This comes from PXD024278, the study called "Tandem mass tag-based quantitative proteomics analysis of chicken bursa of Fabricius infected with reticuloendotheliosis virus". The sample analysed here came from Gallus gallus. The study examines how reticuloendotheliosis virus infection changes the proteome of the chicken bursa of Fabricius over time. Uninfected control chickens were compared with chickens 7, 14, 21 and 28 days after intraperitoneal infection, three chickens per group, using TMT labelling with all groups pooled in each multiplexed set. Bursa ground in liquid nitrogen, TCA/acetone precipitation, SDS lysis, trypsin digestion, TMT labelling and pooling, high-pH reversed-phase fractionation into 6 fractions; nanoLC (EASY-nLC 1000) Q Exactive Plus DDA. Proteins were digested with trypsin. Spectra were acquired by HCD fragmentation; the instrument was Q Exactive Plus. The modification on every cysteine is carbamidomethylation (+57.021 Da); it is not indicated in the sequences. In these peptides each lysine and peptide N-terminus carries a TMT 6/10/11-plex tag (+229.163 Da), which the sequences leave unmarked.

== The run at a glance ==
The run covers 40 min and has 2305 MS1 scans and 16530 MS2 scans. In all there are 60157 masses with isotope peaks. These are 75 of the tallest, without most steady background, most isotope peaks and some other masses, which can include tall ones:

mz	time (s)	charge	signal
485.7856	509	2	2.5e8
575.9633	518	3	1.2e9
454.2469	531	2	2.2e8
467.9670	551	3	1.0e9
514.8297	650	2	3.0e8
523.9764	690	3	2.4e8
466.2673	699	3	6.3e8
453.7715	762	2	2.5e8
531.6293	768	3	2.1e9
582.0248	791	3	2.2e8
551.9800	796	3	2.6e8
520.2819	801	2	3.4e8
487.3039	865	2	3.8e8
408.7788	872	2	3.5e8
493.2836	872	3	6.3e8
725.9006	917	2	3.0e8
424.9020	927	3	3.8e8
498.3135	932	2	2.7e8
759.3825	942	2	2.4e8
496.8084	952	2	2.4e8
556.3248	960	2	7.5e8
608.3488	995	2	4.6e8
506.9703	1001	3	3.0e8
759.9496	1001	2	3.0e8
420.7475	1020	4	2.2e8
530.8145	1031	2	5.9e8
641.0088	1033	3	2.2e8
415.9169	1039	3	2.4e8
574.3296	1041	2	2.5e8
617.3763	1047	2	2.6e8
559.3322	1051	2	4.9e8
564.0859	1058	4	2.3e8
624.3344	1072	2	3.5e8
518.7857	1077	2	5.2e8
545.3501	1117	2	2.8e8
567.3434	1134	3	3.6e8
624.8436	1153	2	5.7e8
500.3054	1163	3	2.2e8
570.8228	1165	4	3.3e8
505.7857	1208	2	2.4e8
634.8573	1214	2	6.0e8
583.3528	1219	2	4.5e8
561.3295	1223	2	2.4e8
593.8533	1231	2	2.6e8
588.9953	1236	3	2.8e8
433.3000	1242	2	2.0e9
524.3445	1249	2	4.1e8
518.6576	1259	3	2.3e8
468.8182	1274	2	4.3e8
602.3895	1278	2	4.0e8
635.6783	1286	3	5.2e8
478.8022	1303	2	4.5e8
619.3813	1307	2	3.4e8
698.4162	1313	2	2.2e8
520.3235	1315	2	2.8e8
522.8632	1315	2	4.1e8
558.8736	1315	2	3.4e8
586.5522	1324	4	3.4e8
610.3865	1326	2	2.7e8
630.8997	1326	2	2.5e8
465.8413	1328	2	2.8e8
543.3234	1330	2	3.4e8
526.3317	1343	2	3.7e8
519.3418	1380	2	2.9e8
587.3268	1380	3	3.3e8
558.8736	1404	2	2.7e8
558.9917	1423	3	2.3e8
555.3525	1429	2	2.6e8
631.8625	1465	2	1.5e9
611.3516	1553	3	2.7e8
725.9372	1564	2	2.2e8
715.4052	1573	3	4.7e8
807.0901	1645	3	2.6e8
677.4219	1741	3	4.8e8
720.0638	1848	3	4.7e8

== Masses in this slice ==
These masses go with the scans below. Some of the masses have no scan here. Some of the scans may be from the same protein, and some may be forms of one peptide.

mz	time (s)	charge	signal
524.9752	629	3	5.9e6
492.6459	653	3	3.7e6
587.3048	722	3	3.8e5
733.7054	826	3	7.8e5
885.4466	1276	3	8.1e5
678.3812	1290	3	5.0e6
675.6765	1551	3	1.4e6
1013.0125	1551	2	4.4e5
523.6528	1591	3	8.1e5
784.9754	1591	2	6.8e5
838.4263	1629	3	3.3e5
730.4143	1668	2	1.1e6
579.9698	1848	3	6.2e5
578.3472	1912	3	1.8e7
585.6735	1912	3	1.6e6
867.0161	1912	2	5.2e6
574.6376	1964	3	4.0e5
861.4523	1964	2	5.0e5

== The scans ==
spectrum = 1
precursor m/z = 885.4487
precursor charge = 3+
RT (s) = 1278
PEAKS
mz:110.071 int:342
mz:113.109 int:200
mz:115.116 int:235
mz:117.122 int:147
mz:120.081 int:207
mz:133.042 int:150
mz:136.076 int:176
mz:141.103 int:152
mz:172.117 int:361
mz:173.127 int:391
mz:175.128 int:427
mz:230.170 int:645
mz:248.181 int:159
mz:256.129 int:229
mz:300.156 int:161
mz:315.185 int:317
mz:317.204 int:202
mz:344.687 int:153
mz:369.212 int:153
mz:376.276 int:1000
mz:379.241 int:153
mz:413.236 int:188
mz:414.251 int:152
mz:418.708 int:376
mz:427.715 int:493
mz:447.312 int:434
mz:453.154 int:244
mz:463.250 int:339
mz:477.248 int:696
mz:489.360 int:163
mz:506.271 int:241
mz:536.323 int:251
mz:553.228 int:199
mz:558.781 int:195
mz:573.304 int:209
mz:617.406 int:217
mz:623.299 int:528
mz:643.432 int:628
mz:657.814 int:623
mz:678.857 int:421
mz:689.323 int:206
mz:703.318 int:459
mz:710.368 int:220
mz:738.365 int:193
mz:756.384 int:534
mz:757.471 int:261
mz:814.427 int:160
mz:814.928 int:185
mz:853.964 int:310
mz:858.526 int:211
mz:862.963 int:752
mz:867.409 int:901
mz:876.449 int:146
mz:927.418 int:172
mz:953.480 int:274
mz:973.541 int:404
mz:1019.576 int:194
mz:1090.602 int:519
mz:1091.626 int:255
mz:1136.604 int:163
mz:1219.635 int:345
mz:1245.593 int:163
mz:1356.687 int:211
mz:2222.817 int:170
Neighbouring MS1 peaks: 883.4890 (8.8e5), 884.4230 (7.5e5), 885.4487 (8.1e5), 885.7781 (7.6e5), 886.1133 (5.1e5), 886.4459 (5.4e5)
Shortlist:
1) VEDHSGVYECIYN[Deamidated]TNPVAK (80%)
2) VEDHSGVYECIYNTNPVAK selected as M+1 (10%)
A deamidated peptide is hard to tell from a heavier isotope of the unmodified one.
Labelled peaks (top candidate):
110.071 → Imm-H
133.042 → Imm-C(cam)
136.076 → Imm-Y
230.170 → intact tag
376.276 → y1
379.241 → y5++
418.708 → b6-H2O++
427.715 → b6++
447.312 → y2
477.248 → b7++
558.781 → b8++
573.304 → b3
623.299 → b9++
643.432 → y4
703.318 → b10++
710.368 → b4
757.471 → y5
858.526 → y6
953.480 → b7
973.541 → y7
1136.604 → y8
1245.593 → b9

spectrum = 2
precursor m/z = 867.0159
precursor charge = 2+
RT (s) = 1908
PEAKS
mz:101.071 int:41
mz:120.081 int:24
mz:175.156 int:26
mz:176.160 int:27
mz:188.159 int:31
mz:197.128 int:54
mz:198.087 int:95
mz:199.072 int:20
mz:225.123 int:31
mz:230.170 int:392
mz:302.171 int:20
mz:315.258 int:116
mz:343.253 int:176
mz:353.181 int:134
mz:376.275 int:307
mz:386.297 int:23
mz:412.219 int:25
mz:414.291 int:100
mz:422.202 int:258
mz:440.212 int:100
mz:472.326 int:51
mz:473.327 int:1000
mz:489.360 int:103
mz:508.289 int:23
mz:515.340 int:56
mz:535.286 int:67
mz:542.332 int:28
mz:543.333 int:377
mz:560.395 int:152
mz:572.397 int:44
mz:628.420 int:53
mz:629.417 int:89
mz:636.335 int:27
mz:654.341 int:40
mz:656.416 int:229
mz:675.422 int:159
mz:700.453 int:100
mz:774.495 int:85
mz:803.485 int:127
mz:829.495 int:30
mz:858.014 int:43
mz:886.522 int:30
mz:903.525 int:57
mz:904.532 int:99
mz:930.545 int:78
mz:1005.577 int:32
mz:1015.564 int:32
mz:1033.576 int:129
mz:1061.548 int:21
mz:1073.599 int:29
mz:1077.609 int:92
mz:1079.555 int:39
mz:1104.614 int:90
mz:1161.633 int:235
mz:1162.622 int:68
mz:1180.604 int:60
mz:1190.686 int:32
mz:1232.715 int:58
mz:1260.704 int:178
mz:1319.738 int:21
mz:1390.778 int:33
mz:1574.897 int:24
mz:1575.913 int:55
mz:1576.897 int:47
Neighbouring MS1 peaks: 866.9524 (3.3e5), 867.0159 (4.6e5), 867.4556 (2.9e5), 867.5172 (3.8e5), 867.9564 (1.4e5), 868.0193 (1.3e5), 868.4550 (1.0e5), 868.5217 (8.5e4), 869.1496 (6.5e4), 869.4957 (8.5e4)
Shortlist:
1) LAEIFTEAGVPK (99%)
Labelled peaks:
120.081 → Imm-F
197.128 → internal VP
230.170 → intact tag
315.258 → a1
343.253 → b1
376.275 → y1
386.297 → a2
414.291 → b2
473.327 → y2
515.340 → a3
543.333 → b3
572.397 → y3
628.420 → a4
629.417 → y4
656.416 → b4
700.453 → y5
803.485 → b5
829.495 → y6
858.014 → p-H2O++
886.522 → b6-H2O
904.532 → b6
930.545 → y7
1005.577 → a7
1015.564 → b7-H2O
1033.576 → b7
1077.609 → y8
1104.614 → b8
1161.633 → b9
1190.686 → y9
1232.715 → a10
1260.704 → b10
1319.738 → y10
1390.778 → y11

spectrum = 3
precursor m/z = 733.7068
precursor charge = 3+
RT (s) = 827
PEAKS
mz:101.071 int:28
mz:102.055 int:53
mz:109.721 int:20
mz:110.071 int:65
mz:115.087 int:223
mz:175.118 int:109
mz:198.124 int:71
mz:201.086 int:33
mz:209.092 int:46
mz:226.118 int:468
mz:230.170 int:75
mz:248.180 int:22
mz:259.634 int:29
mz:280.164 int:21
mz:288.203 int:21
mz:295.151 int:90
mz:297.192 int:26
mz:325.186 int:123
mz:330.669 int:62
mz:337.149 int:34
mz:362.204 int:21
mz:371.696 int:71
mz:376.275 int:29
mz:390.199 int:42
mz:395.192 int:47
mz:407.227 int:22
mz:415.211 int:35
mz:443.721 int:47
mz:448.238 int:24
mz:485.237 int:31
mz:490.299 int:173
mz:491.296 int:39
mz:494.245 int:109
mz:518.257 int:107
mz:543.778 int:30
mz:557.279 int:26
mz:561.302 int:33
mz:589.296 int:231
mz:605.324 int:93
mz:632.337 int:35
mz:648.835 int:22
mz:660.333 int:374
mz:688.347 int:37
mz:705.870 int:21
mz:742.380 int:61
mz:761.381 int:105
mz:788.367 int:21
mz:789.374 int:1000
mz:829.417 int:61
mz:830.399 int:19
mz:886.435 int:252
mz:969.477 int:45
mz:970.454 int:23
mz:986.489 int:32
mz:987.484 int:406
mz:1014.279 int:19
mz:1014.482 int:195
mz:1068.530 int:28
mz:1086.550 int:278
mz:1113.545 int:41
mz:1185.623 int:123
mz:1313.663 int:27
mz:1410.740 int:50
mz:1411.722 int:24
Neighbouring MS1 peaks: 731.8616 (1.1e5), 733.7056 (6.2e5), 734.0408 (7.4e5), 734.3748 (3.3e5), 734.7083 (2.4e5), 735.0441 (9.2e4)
Shortlist:
1) CQAAEPQVVTGSHDTTIR (99%)
Labelled peaks:
101.071 → Imm-Q
102.055 → Imm-E
110.071 → Imm-H
175.118 → y1
198.124 → internal PQ-CO
201.086 → internal AE
226.118 → internal PQ
230.170 → intact tag
288.203 → y2
325.186 → internal PQV
362.204 → a1
371.696 → y6++
390.199 → b1
415.211 → y7++
443.721 → y8++
485.237 → y9-H2O++
490.299 → y4
494.245 → y9++
518.257 → b2
543.778 → y10++
561.302 → a3
589.296 → b3
605.324 → y5
632.337 → a4
648.835 → y12-NH3++
660.333 → b4
705.870 → y13++
742.380 → y6
761.381 → y14-H2O++
789.374 → b5
829.417 → y7
886.435 → b6
969.477 → y9-H2O
970.454 → y9-NH3
986.489 → a7
987.484 → y9
1014.482 → b7
1068.530 → y10-H2O
1086.550 → y10
1113.545 → b8
1185.623 → y11
1313.663 → b10
1410.740 → y13

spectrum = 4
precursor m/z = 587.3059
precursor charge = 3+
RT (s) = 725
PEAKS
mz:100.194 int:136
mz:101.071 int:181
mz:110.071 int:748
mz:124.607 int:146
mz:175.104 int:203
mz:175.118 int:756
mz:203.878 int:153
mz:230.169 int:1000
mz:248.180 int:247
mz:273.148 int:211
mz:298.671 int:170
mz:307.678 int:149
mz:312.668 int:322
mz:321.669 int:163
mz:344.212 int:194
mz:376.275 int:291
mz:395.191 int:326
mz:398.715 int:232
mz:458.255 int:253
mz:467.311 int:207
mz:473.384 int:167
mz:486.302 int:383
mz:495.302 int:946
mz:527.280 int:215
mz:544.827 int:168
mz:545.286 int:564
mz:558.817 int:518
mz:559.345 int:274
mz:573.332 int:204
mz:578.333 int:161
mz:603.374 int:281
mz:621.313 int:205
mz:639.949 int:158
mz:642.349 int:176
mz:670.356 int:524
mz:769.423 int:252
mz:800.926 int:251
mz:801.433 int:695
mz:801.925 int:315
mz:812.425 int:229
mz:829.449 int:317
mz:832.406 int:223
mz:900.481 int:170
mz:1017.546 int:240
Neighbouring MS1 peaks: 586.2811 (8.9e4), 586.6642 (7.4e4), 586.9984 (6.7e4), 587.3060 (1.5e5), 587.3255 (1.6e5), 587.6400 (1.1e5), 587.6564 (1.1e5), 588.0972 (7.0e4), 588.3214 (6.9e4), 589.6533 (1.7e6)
Shortlist:
1) NNSPM[Oxidation]AANQTPTLR (99%)
Labelled peaks:
101.071 → Imm-Q
175.118 → y1
230.169 → intact tag
344.212 → b1
458.255 → b2
486.302 → y4
527.280 → b3-H2O
545.286 → b3
812.425 → y7-NH3
829.449 → y7
900.481 → y8

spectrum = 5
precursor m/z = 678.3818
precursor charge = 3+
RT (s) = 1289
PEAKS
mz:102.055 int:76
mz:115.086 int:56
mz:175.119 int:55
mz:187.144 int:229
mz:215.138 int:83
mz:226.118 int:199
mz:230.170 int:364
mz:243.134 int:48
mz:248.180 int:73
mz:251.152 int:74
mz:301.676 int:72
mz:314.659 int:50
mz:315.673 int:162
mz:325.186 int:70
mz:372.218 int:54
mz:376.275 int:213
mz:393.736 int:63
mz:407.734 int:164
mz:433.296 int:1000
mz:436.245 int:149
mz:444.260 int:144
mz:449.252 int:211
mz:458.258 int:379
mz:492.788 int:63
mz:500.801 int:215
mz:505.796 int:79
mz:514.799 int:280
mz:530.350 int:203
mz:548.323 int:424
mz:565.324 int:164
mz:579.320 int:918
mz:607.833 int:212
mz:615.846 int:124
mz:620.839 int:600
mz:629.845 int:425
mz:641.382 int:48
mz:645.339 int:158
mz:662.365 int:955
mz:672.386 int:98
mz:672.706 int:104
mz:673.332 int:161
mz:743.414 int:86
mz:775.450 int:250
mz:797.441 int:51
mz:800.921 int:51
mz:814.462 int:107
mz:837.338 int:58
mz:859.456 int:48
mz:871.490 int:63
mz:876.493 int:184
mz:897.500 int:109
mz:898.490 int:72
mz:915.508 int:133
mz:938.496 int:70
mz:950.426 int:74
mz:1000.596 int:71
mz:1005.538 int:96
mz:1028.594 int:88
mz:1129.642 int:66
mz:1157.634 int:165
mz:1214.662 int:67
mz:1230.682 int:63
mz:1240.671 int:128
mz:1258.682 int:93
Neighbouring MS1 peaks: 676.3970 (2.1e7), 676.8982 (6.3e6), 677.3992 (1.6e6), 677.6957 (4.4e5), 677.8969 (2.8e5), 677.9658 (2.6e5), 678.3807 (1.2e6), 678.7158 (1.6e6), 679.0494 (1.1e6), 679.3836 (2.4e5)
Shortlist:
1) RDEIATLETINN[Deamidated]GK (99%)
Labelled peaks:
102.055 → Imm-E
187.144 → internal TL-CO
215.138 → internal TL
230.170 → intact tag
243.134 → internal EI
251.152 → b2++
315.673 → b3++
372.218 → b4++
376.275 → y1
407.734 → b5++
433.296 → y2
449.252 → b6-H2O++
458.258 → b6++
505.796 → b7-H2O++
514.799 → b7++
548.323 → y3
579.320 → b8++
620.839 → b9-H2O++
629.845 → b9++
645.339 → y4-NH3
662.365 → y4
672.706 → p-NH3+++
775.450 → y5
797.441 → b5-NH3
800.921 → b12++
814.462 → b5
876.493 → y6
897.500 → b6-H2O
898.490 → b6-NH3
915.508 → b6
1000.596 → a7
1005.538 → y7
1028.594 → b7
1129.642 → a8
1157.634 → b8
1230.682 → a9
1240.671 → b9-H2O
1258.682 → b9

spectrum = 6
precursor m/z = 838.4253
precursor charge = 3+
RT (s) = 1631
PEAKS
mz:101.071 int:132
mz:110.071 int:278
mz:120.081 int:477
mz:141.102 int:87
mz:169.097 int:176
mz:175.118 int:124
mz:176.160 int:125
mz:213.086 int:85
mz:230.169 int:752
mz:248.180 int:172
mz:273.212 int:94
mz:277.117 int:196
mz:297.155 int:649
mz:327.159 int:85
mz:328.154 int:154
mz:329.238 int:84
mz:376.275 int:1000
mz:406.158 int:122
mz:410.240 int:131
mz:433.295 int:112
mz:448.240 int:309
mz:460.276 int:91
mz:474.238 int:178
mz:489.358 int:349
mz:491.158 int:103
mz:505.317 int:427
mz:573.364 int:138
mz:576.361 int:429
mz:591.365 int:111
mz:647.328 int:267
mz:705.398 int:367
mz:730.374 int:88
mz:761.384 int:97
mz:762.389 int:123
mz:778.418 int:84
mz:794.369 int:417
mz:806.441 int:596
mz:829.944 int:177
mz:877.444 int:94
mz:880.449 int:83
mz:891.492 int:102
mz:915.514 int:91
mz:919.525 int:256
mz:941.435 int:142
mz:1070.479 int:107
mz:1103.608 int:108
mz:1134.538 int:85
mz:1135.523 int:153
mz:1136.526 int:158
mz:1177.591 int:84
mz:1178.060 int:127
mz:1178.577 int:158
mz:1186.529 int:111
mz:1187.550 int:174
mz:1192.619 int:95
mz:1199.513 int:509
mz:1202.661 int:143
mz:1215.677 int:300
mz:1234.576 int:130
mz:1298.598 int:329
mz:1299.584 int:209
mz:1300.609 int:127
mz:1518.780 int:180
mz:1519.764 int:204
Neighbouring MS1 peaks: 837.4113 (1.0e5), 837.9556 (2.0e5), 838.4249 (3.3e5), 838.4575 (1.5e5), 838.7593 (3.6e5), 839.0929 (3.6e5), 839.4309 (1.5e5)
Shortlist:
1) W[Dioxidation]QAM[Oxidation]FEEVPAQLTEAEK (90%)
Labelled peaks:
101.071 → Imm-Q
120.081 → Imm-F
141.102 → internal PA-CO
169.097 → internal PA
230.169 → intact tag
277.117 → internal FE
297.155 → internal PAQ
376.275 → y1
406.158 → internal FEE
410.240 → internal PAQL
448.240 → b1
460.276 → y6++
505.317 → y2
576.361 → y3
647.328 → b3
705.398 → y4
730.374 → b4-CH4SO
778.418 → y12-NH3++
794.369 → b4
806.441 → y5
877.444 → b5-CH4SO
919.525 → y6
941.435 → b5
1070.479 → b6
1135.523 → b7-CH4SO
1136.526 → b7-CH4SO iso1
1199.513 → b7
1215.677 → y9
1298.598 → b8

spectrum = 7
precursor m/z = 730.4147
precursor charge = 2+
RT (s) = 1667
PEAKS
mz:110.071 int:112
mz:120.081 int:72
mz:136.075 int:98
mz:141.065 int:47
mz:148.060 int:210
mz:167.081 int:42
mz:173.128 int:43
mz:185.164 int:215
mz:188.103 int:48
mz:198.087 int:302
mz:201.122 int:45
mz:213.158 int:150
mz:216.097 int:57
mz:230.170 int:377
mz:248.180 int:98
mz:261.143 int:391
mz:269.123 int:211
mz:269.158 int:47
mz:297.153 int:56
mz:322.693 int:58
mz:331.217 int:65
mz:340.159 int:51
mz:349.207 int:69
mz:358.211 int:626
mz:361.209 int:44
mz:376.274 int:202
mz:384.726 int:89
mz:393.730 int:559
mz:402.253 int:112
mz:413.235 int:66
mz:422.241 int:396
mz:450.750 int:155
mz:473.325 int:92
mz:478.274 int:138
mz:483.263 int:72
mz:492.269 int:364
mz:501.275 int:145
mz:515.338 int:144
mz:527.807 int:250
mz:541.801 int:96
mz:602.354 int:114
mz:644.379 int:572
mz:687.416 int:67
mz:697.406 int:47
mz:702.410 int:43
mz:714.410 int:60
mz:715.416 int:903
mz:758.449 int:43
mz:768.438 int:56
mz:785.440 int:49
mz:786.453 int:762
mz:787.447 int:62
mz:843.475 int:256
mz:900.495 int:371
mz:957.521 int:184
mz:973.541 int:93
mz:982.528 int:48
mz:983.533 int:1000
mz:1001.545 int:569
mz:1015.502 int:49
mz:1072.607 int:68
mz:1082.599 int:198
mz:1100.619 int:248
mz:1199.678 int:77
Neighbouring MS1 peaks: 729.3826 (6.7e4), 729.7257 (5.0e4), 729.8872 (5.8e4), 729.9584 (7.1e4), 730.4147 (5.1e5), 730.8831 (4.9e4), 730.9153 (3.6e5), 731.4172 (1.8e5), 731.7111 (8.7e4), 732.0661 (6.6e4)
Shortlist:
1) TALEAAGGTVVLE (99%)
Labelled peaks:
148.060 → y1
173.128 → internal TV-CO
185.164 → internal VL-CO
198.087 → internal GGT-H2O
201.122 → internal TV
213.158 → internal VL
216.097 → internal GGT
230.170 → intact tag
261.143 → y2
331.217 → b1
402.253 → b2
515.338 → b3
644.379 → b4
687.416 → a5
697.406 → b5-H2O
715.416 → b5
768.438 → b6-H2O
786.453 → b6
843.475 → b7
900.495 → b8
983.533 → b9-H2O
1001.545 → b9
1082.599 → b10-H2O
1100.619 → b10
1199.678 → b11

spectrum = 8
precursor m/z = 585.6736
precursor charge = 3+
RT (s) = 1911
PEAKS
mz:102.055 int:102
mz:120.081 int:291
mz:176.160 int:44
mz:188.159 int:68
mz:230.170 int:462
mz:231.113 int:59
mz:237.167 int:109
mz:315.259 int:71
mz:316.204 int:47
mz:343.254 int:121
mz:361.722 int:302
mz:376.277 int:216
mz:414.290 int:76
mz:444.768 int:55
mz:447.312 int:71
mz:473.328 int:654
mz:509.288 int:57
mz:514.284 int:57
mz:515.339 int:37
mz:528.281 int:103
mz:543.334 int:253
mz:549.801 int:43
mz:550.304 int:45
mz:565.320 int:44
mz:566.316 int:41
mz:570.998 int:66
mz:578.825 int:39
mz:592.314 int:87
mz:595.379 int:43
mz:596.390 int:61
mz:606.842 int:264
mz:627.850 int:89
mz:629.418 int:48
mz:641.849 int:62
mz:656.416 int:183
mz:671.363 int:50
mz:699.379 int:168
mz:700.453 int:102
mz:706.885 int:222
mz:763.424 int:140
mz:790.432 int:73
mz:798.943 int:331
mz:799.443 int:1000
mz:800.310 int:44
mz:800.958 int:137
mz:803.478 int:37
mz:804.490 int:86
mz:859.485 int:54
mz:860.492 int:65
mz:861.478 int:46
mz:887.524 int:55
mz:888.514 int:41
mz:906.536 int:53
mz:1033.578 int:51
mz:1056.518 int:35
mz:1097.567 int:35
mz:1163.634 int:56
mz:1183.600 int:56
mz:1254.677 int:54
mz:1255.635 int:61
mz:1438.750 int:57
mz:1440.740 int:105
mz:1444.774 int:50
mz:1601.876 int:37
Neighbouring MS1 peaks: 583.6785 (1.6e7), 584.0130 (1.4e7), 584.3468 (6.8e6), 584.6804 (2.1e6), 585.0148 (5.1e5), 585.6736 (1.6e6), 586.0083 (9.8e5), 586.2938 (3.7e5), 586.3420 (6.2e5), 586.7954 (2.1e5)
Relative to scan 2, the neutral mass is about 21.98 Da heavier. Recurring here: scan 2's b2, b3, b4, b5, y1, y2, y4 and y5.
Shortlist:
1) LAEIFTEAGVPK with a sodium ion in place of a proton (+21.982 Da) (unlocalised) (90%)
Labelled peaks:
102.055 → Imm-E
120.081 → Imm-F
230.170 → intact tag
237.167 → y2++
315.259 → a1
343.254 → b1
376.277 → y1
414.290 → b2
473.328 → y2
515.339 → a3
543.334 → b3
550.304 → y8++
606.842 → y9++
629.418 → y4
656.416 → b4
671.363 → y10++
700.453 → y5
706.885 → y11++
803.478 → b5

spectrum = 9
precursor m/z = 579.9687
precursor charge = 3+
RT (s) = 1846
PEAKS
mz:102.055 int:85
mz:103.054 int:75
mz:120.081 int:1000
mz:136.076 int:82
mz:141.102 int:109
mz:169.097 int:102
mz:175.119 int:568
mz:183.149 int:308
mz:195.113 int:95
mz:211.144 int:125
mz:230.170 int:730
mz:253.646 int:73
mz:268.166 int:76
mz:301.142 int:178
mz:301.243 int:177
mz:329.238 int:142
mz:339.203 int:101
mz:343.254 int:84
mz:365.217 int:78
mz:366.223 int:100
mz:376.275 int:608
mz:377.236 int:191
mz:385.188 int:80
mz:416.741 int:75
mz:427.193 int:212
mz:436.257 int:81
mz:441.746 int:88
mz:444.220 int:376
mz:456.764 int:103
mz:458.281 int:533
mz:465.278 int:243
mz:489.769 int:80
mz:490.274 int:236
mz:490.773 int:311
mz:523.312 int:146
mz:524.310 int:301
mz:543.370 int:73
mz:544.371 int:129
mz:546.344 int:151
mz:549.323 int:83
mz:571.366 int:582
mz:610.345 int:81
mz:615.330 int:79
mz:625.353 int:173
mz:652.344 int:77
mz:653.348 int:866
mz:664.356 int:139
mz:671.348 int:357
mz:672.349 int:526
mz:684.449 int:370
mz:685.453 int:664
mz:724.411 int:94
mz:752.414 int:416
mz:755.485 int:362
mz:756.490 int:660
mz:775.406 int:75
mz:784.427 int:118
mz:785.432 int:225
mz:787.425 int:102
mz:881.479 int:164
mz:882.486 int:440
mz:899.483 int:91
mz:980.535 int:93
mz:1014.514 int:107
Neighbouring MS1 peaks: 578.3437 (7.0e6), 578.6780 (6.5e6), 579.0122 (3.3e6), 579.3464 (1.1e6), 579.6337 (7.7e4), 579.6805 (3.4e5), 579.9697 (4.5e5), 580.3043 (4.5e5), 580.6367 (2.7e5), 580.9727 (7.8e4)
Shortlist:
1) FFEVFDNSM[Oxidation]K (99%)
Labelled peaks:
102.055 → Imm-E
120.081 → Imm-F
230.170 → intact tag
253.646 → y2-NH3++
376.275 → y1
377.236 → b1
523.312 → y2
524.310 → b2
546.344 → y3-CH4SO
610.345 → y3
625.353 → a3
653.348 → b3
752.414 → b4
881.479 → b5-H2O
899.483 → b5
1014.514 → b6

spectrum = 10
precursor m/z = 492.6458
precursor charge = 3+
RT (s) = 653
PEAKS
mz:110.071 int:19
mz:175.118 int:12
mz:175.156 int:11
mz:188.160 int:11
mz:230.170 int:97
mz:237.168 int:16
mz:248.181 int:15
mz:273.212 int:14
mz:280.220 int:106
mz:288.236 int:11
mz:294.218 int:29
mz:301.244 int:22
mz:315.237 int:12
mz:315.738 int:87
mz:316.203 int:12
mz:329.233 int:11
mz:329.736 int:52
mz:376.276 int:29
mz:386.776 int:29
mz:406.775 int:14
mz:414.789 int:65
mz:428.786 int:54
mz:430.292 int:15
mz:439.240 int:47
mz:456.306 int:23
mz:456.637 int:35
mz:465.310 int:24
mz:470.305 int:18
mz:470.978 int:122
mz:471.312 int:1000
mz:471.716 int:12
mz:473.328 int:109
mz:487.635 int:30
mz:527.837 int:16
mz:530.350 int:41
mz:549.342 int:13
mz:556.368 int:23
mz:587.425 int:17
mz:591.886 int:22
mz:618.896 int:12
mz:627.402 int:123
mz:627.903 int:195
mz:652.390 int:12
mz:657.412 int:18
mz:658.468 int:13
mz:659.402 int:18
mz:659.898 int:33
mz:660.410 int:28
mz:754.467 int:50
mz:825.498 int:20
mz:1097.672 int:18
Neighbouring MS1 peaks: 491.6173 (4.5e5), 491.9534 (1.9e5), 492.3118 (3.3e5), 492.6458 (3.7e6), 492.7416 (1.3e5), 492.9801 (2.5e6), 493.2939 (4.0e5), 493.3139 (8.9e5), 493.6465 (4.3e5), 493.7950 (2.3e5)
Shortlist:
1) KAPTM[Oxidation]PK (55%)
2) other (45%)
Labelled peaks:
230.170 → intact tag
237.168 → y2++
294.218 → b1++
329.736 → b2++
376.276 → y1
428.786 → b4++
456.306 → y2-NH3
471.312 → p-CH4SO+++
473.328 → y2
556.368 → y3-CH4SO
587.425 → b1
657.412 → y4-CH4SO
658.468 → b2
754.467 → y5-CH4SO
825.498 → y6-CH4SO

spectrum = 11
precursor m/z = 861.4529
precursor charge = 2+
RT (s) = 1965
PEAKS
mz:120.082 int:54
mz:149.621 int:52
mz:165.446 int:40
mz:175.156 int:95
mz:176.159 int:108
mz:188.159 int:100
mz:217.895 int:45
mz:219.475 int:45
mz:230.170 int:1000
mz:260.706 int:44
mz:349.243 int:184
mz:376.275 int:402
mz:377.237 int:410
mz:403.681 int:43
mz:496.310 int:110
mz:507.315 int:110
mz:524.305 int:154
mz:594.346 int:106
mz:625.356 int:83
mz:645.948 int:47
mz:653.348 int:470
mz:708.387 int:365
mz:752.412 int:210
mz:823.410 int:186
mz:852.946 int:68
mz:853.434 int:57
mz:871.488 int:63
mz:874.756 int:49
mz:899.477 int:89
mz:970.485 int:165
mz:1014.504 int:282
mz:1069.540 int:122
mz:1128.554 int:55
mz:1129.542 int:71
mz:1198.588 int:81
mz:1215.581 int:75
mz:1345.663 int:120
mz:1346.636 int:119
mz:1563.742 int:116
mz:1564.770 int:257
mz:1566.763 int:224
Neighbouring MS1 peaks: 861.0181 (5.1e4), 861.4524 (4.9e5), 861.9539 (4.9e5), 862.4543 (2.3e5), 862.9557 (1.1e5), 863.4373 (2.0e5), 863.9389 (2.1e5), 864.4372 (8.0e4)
Against scan 9, this peptide measures about 15.99 Da lighter. The peaks in common include scan 9's b1, b2, b3, b4, b5, b6 and y1. Shifted by that mass: that scan's y2 to 507.315, y3 to 594.346.
Shortlist:
1) FFEVFDNSMK (99%)
Labelled peaks:
120.082 → Imm-F
230.170 → intact tag
349.243 → a1
376.275 → y1
377.237 → b1
496.310 → a2
507.315 → y2
524.305 → b2
594.346 → y3
625.356 → a3
653.348 → b3
708.387 → y4
752.412 → b4
823.410 → y5
852.946 → p-NH3++
871.488 → a5
899.477 → b5
970.485 → y6
1014.504 → b6
1069.540 → y7
1128.554 → b7
1198.588 → y8
1215.581 → b8
1345.663 → y9
1346.636 → b9

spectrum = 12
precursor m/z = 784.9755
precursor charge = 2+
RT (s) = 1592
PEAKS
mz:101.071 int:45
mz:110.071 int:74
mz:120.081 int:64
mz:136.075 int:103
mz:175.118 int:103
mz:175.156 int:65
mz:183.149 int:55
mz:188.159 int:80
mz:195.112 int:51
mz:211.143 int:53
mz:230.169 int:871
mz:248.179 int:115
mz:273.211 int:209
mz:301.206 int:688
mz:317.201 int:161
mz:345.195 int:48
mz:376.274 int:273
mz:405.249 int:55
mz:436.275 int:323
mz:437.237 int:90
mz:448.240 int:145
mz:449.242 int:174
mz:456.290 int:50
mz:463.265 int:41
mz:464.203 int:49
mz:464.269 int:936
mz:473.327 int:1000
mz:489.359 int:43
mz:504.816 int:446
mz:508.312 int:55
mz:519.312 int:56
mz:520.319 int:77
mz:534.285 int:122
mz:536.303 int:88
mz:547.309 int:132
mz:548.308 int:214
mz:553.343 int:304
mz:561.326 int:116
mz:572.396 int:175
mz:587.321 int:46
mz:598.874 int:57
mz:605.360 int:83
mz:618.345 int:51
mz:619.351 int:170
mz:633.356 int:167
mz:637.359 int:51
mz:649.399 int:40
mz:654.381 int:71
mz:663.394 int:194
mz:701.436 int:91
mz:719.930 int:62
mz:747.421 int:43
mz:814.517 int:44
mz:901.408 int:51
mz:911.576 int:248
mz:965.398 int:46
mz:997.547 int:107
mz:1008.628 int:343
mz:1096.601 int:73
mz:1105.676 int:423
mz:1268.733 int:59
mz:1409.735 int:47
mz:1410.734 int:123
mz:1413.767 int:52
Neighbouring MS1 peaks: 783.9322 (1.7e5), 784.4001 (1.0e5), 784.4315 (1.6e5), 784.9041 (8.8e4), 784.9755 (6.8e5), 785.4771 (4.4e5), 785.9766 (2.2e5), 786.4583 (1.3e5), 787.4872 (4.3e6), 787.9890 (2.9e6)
Shortlist:
1) AYPPPLEVPK (99%)
Labelled peaks:
136.075 → Imm-Y
183.149 → internal PL-CO
195.112 → internal PP
211.143 → internal PL
230.169 → intact tag
273.211 → a1
301.206 → b1
376.274 → y1
405.249 → internal PPPL
436.275 → a2
437.237 → internal PPLE
456.290 → y6++
464.269 → b2
473.327 → y2
504.816 → y7++
536.303 → internal PPLEV
553.343 → y8++
561.326 → b3
572.396 → y3
633.356 → internal PPPLEV
701.436 → y4
814.517 → y5
911.576 → y6
997.547 → b7
1008.628 → y7
1105.676 → y8
1268.733 → y9

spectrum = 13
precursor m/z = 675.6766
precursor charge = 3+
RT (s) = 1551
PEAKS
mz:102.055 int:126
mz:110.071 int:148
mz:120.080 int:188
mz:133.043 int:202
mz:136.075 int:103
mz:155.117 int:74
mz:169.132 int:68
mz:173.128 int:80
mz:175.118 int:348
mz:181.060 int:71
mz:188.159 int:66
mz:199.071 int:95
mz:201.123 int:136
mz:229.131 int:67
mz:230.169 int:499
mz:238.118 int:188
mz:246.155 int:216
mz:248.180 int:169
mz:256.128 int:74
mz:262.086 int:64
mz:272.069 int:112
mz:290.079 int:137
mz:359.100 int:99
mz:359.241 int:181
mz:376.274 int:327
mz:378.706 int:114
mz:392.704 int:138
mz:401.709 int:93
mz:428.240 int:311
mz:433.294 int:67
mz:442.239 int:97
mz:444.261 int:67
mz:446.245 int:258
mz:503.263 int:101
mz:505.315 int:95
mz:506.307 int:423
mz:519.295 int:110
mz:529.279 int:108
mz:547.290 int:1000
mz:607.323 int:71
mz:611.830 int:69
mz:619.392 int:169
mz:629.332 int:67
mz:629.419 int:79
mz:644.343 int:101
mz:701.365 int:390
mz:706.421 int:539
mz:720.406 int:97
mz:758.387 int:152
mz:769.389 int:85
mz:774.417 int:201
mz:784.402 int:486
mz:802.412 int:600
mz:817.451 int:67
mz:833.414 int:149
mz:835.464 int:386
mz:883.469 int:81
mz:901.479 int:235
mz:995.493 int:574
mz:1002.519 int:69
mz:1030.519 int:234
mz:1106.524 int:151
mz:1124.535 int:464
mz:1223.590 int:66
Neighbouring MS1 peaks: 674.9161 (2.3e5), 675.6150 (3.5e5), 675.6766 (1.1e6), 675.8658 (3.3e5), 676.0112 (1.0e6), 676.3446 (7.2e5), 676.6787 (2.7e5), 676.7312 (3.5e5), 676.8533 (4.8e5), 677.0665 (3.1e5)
Shortlist:
1) SETPGTVECESLFLAR (99%)
Labelled peaks:
102.055 → Imm-E
120.080 → Imm-F
133.043 → Imm-C(cam)
173.128 → internal TV-CO
175.118 → y1
201.123 → internal TV
229.131 → y2-NH3
230.169 → intact tag
238.118 → internal TPG-H2O
246.155 → y2
256.128 → internal TPG
262.086 → internal EC-CO
272.069 → internal EC-H2O
290.079 → internal EC
359.241 → y3
446.245 → b2
506.307 → y4
519.295 → a3
529.279 → b3-H2O
547.290 → b3
619.392 → y5
644.343 → b4
701.365 → b5
706.421 → y6
774.417 → a6
784.402 → b6-H2O
802.412 → b6
817.451 → y7-H2O
835.464 → y7
883.469 → b7-H2O
901.479 → b7
995.493 → y8
1030.519 → b8
1106.524 → y9-H2O
1124.535 → y9

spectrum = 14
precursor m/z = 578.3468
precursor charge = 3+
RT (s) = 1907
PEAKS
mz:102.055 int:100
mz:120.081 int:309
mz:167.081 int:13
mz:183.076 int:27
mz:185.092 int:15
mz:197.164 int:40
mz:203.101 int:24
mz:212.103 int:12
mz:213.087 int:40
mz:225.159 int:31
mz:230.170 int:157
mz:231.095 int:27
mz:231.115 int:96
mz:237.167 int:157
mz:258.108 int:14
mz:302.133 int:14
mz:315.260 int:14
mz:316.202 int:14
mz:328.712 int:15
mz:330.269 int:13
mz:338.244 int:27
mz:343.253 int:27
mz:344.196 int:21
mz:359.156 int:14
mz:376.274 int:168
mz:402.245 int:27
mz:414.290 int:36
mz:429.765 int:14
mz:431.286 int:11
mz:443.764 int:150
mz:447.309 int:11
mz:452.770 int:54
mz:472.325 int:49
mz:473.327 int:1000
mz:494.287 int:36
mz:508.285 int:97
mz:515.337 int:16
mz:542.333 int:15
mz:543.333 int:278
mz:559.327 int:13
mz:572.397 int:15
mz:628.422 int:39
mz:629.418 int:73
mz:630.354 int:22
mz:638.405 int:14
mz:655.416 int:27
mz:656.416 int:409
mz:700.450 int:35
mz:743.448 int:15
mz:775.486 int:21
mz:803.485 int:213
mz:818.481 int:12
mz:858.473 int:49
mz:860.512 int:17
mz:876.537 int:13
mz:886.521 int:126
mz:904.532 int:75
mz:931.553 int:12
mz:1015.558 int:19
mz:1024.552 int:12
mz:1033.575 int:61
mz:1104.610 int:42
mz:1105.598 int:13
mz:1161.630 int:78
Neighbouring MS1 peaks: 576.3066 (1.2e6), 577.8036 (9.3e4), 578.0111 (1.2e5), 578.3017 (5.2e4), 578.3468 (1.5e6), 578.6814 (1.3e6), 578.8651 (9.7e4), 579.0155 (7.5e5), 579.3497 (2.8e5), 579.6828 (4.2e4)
Same neutral mass as scan 2, at another charge and at about the same time. The peaks in common include scan 2's b7, b8, b9, y1, y2, y3, y4 and y5.
Shortlist:
1) LAEIFTEAGVPK (99%)
Labelled peaks:
102.055 → Imm-E
120.081 → Imm-F
203.101 → internal TE-CO
213.087 → internal TE-H2O
230.170 → intact tag
231.095 → internal TE
237.167 → y2++
258.108 → internal EAG
302.133 → internal TEA
315.260 → a1
343.253 → b1
359.156 → internal TEAG
376.274 → y1
414.290 → b2
473.327 → y2
515.337 → a3
543.333 → b3
572.397 → y3
628.422 → a4
629.418 → y4
638.405 → b4-H2O
656.416 → b4
700.450 → y5
775.486 → a5
803.485 → b5
876.537 → a6
886.521 → b6-H2O
904.532 → b6
1015.558 → b7-H2O
1033.575 → b7
1104.610 → b8
1161.630 → b9

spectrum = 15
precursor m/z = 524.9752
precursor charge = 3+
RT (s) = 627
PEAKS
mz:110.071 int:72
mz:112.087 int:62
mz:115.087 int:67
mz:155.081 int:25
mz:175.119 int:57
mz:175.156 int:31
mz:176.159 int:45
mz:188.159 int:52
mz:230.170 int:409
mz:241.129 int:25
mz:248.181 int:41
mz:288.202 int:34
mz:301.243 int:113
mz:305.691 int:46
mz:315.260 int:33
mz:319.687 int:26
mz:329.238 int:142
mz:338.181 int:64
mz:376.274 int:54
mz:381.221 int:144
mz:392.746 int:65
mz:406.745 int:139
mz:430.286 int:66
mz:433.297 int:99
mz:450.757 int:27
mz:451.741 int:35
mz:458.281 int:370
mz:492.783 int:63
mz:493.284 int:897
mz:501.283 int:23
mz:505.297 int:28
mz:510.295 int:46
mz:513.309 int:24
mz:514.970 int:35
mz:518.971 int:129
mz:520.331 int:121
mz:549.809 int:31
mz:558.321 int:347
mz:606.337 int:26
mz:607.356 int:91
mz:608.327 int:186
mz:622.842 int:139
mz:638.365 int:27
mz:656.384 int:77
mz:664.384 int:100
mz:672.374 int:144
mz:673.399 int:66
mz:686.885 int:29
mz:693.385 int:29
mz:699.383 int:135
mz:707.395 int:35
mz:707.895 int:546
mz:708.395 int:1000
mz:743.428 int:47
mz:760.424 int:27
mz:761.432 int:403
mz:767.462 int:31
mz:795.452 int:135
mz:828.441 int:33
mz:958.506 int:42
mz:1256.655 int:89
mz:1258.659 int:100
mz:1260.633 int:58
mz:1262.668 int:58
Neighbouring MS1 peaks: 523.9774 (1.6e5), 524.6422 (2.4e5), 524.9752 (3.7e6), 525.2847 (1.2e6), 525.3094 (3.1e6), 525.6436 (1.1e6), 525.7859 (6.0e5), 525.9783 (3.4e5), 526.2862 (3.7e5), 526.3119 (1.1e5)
Shortlist:
1) VEPTRPGSSGK (99%)
Labelled peaks:
112.087 → Imm-R-NH3
230.170 → intact tag
301.243 → a1
329.238 → b1
376.274 → y1
381.221 → y6++
406.745 → b5++
430.286 → a2
433.297 → y2
450.757 → y7-NH3++
458.281 → b2
501.283 → y8-NH3++
518.971 → p-H2O+++
520.331 → y3
549.809 → y9-NH3++
558.321 → y9++
607.356 → y4
622.842 → y10++
638.365 → b4-H2O
656.384 → b4
664.384 → y5
743.428 → y6-H2O
761.432 → y6
795.452 → b5-NH3

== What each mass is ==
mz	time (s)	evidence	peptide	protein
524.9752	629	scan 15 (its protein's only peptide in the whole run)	VEPTRPGSSGK	HDAC7 (rests on one peptide)
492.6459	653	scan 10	KAPTM[Oxidation]PK (uncertain)	PLRG1, if the peptide is right
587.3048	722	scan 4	NNSPM[Oxidation]AANQTPTLR	TRRAP
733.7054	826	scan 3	CQAAEPQVVTGSHDTTIR	PLRG1
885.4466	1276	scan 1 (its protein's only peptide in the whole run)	VEDHSGVYECIYN[Deamidated]TNPVAK (uncertain)	BSG (rests on one peptide)
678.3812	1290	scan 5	RDEIATLETINN[Deamidated]GK	ALDH9A1
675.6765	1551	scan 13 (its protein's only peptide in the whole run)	SETPGTVECESLFLAR	PHF3 (rests on one peptide)
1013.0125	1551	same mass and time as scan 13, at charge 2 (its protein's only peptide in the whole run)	SETPGTVECESLFLAR	PHF3 (rests on one peptide)
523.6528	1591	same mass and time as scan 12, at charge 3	AYPPPLEVPK	PSMD1
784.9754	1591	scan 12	AYPPPLEVPK	PSMD1
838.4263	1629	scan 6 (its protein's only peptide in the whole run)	W[Dioxidation]QAM[Oxidation]FEEVPAQLTEAEK	ATIC (rests on one peptide)
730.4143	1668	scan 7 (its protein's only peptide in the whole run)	TALEAAGGTVVLE	MRPL12 (rests on one peptide)
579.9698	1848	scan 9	FFEVFDNSM[Oxidation]K	TRRAP
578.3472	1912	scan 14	LAEIFTEAGVPK	ALDH9A1
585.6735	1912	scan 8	LAEIFTEAGVPK with a sodium ion in place of a proton (+21.982 Da) (unlocalised)	ALDH9A1
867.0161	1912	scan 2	LAEIFTEAGVPK	ALDH9A1
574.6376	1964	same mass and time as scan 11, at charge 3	FFEVFDNSMK	TRRAP
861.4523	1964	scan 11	FFEVFDNSMK	TRRAP

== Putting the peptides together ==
- Scans 2, 5, 8 and 14: 2 peptides of Aldehyde dehydrogenase 9 family member A1 (ALDH9A1, A0A8V0Y9P9). These scans cover residues 173-186 and 277-288 of its 569 residues.
- Scans 4, 9 and 11: 2 peptides of Transformation/transcription domain associated protein (TRRAP, A0A8V0ZNI1). These scans cover residues 2348-2361 and 2429-2438 of its 3855 residues.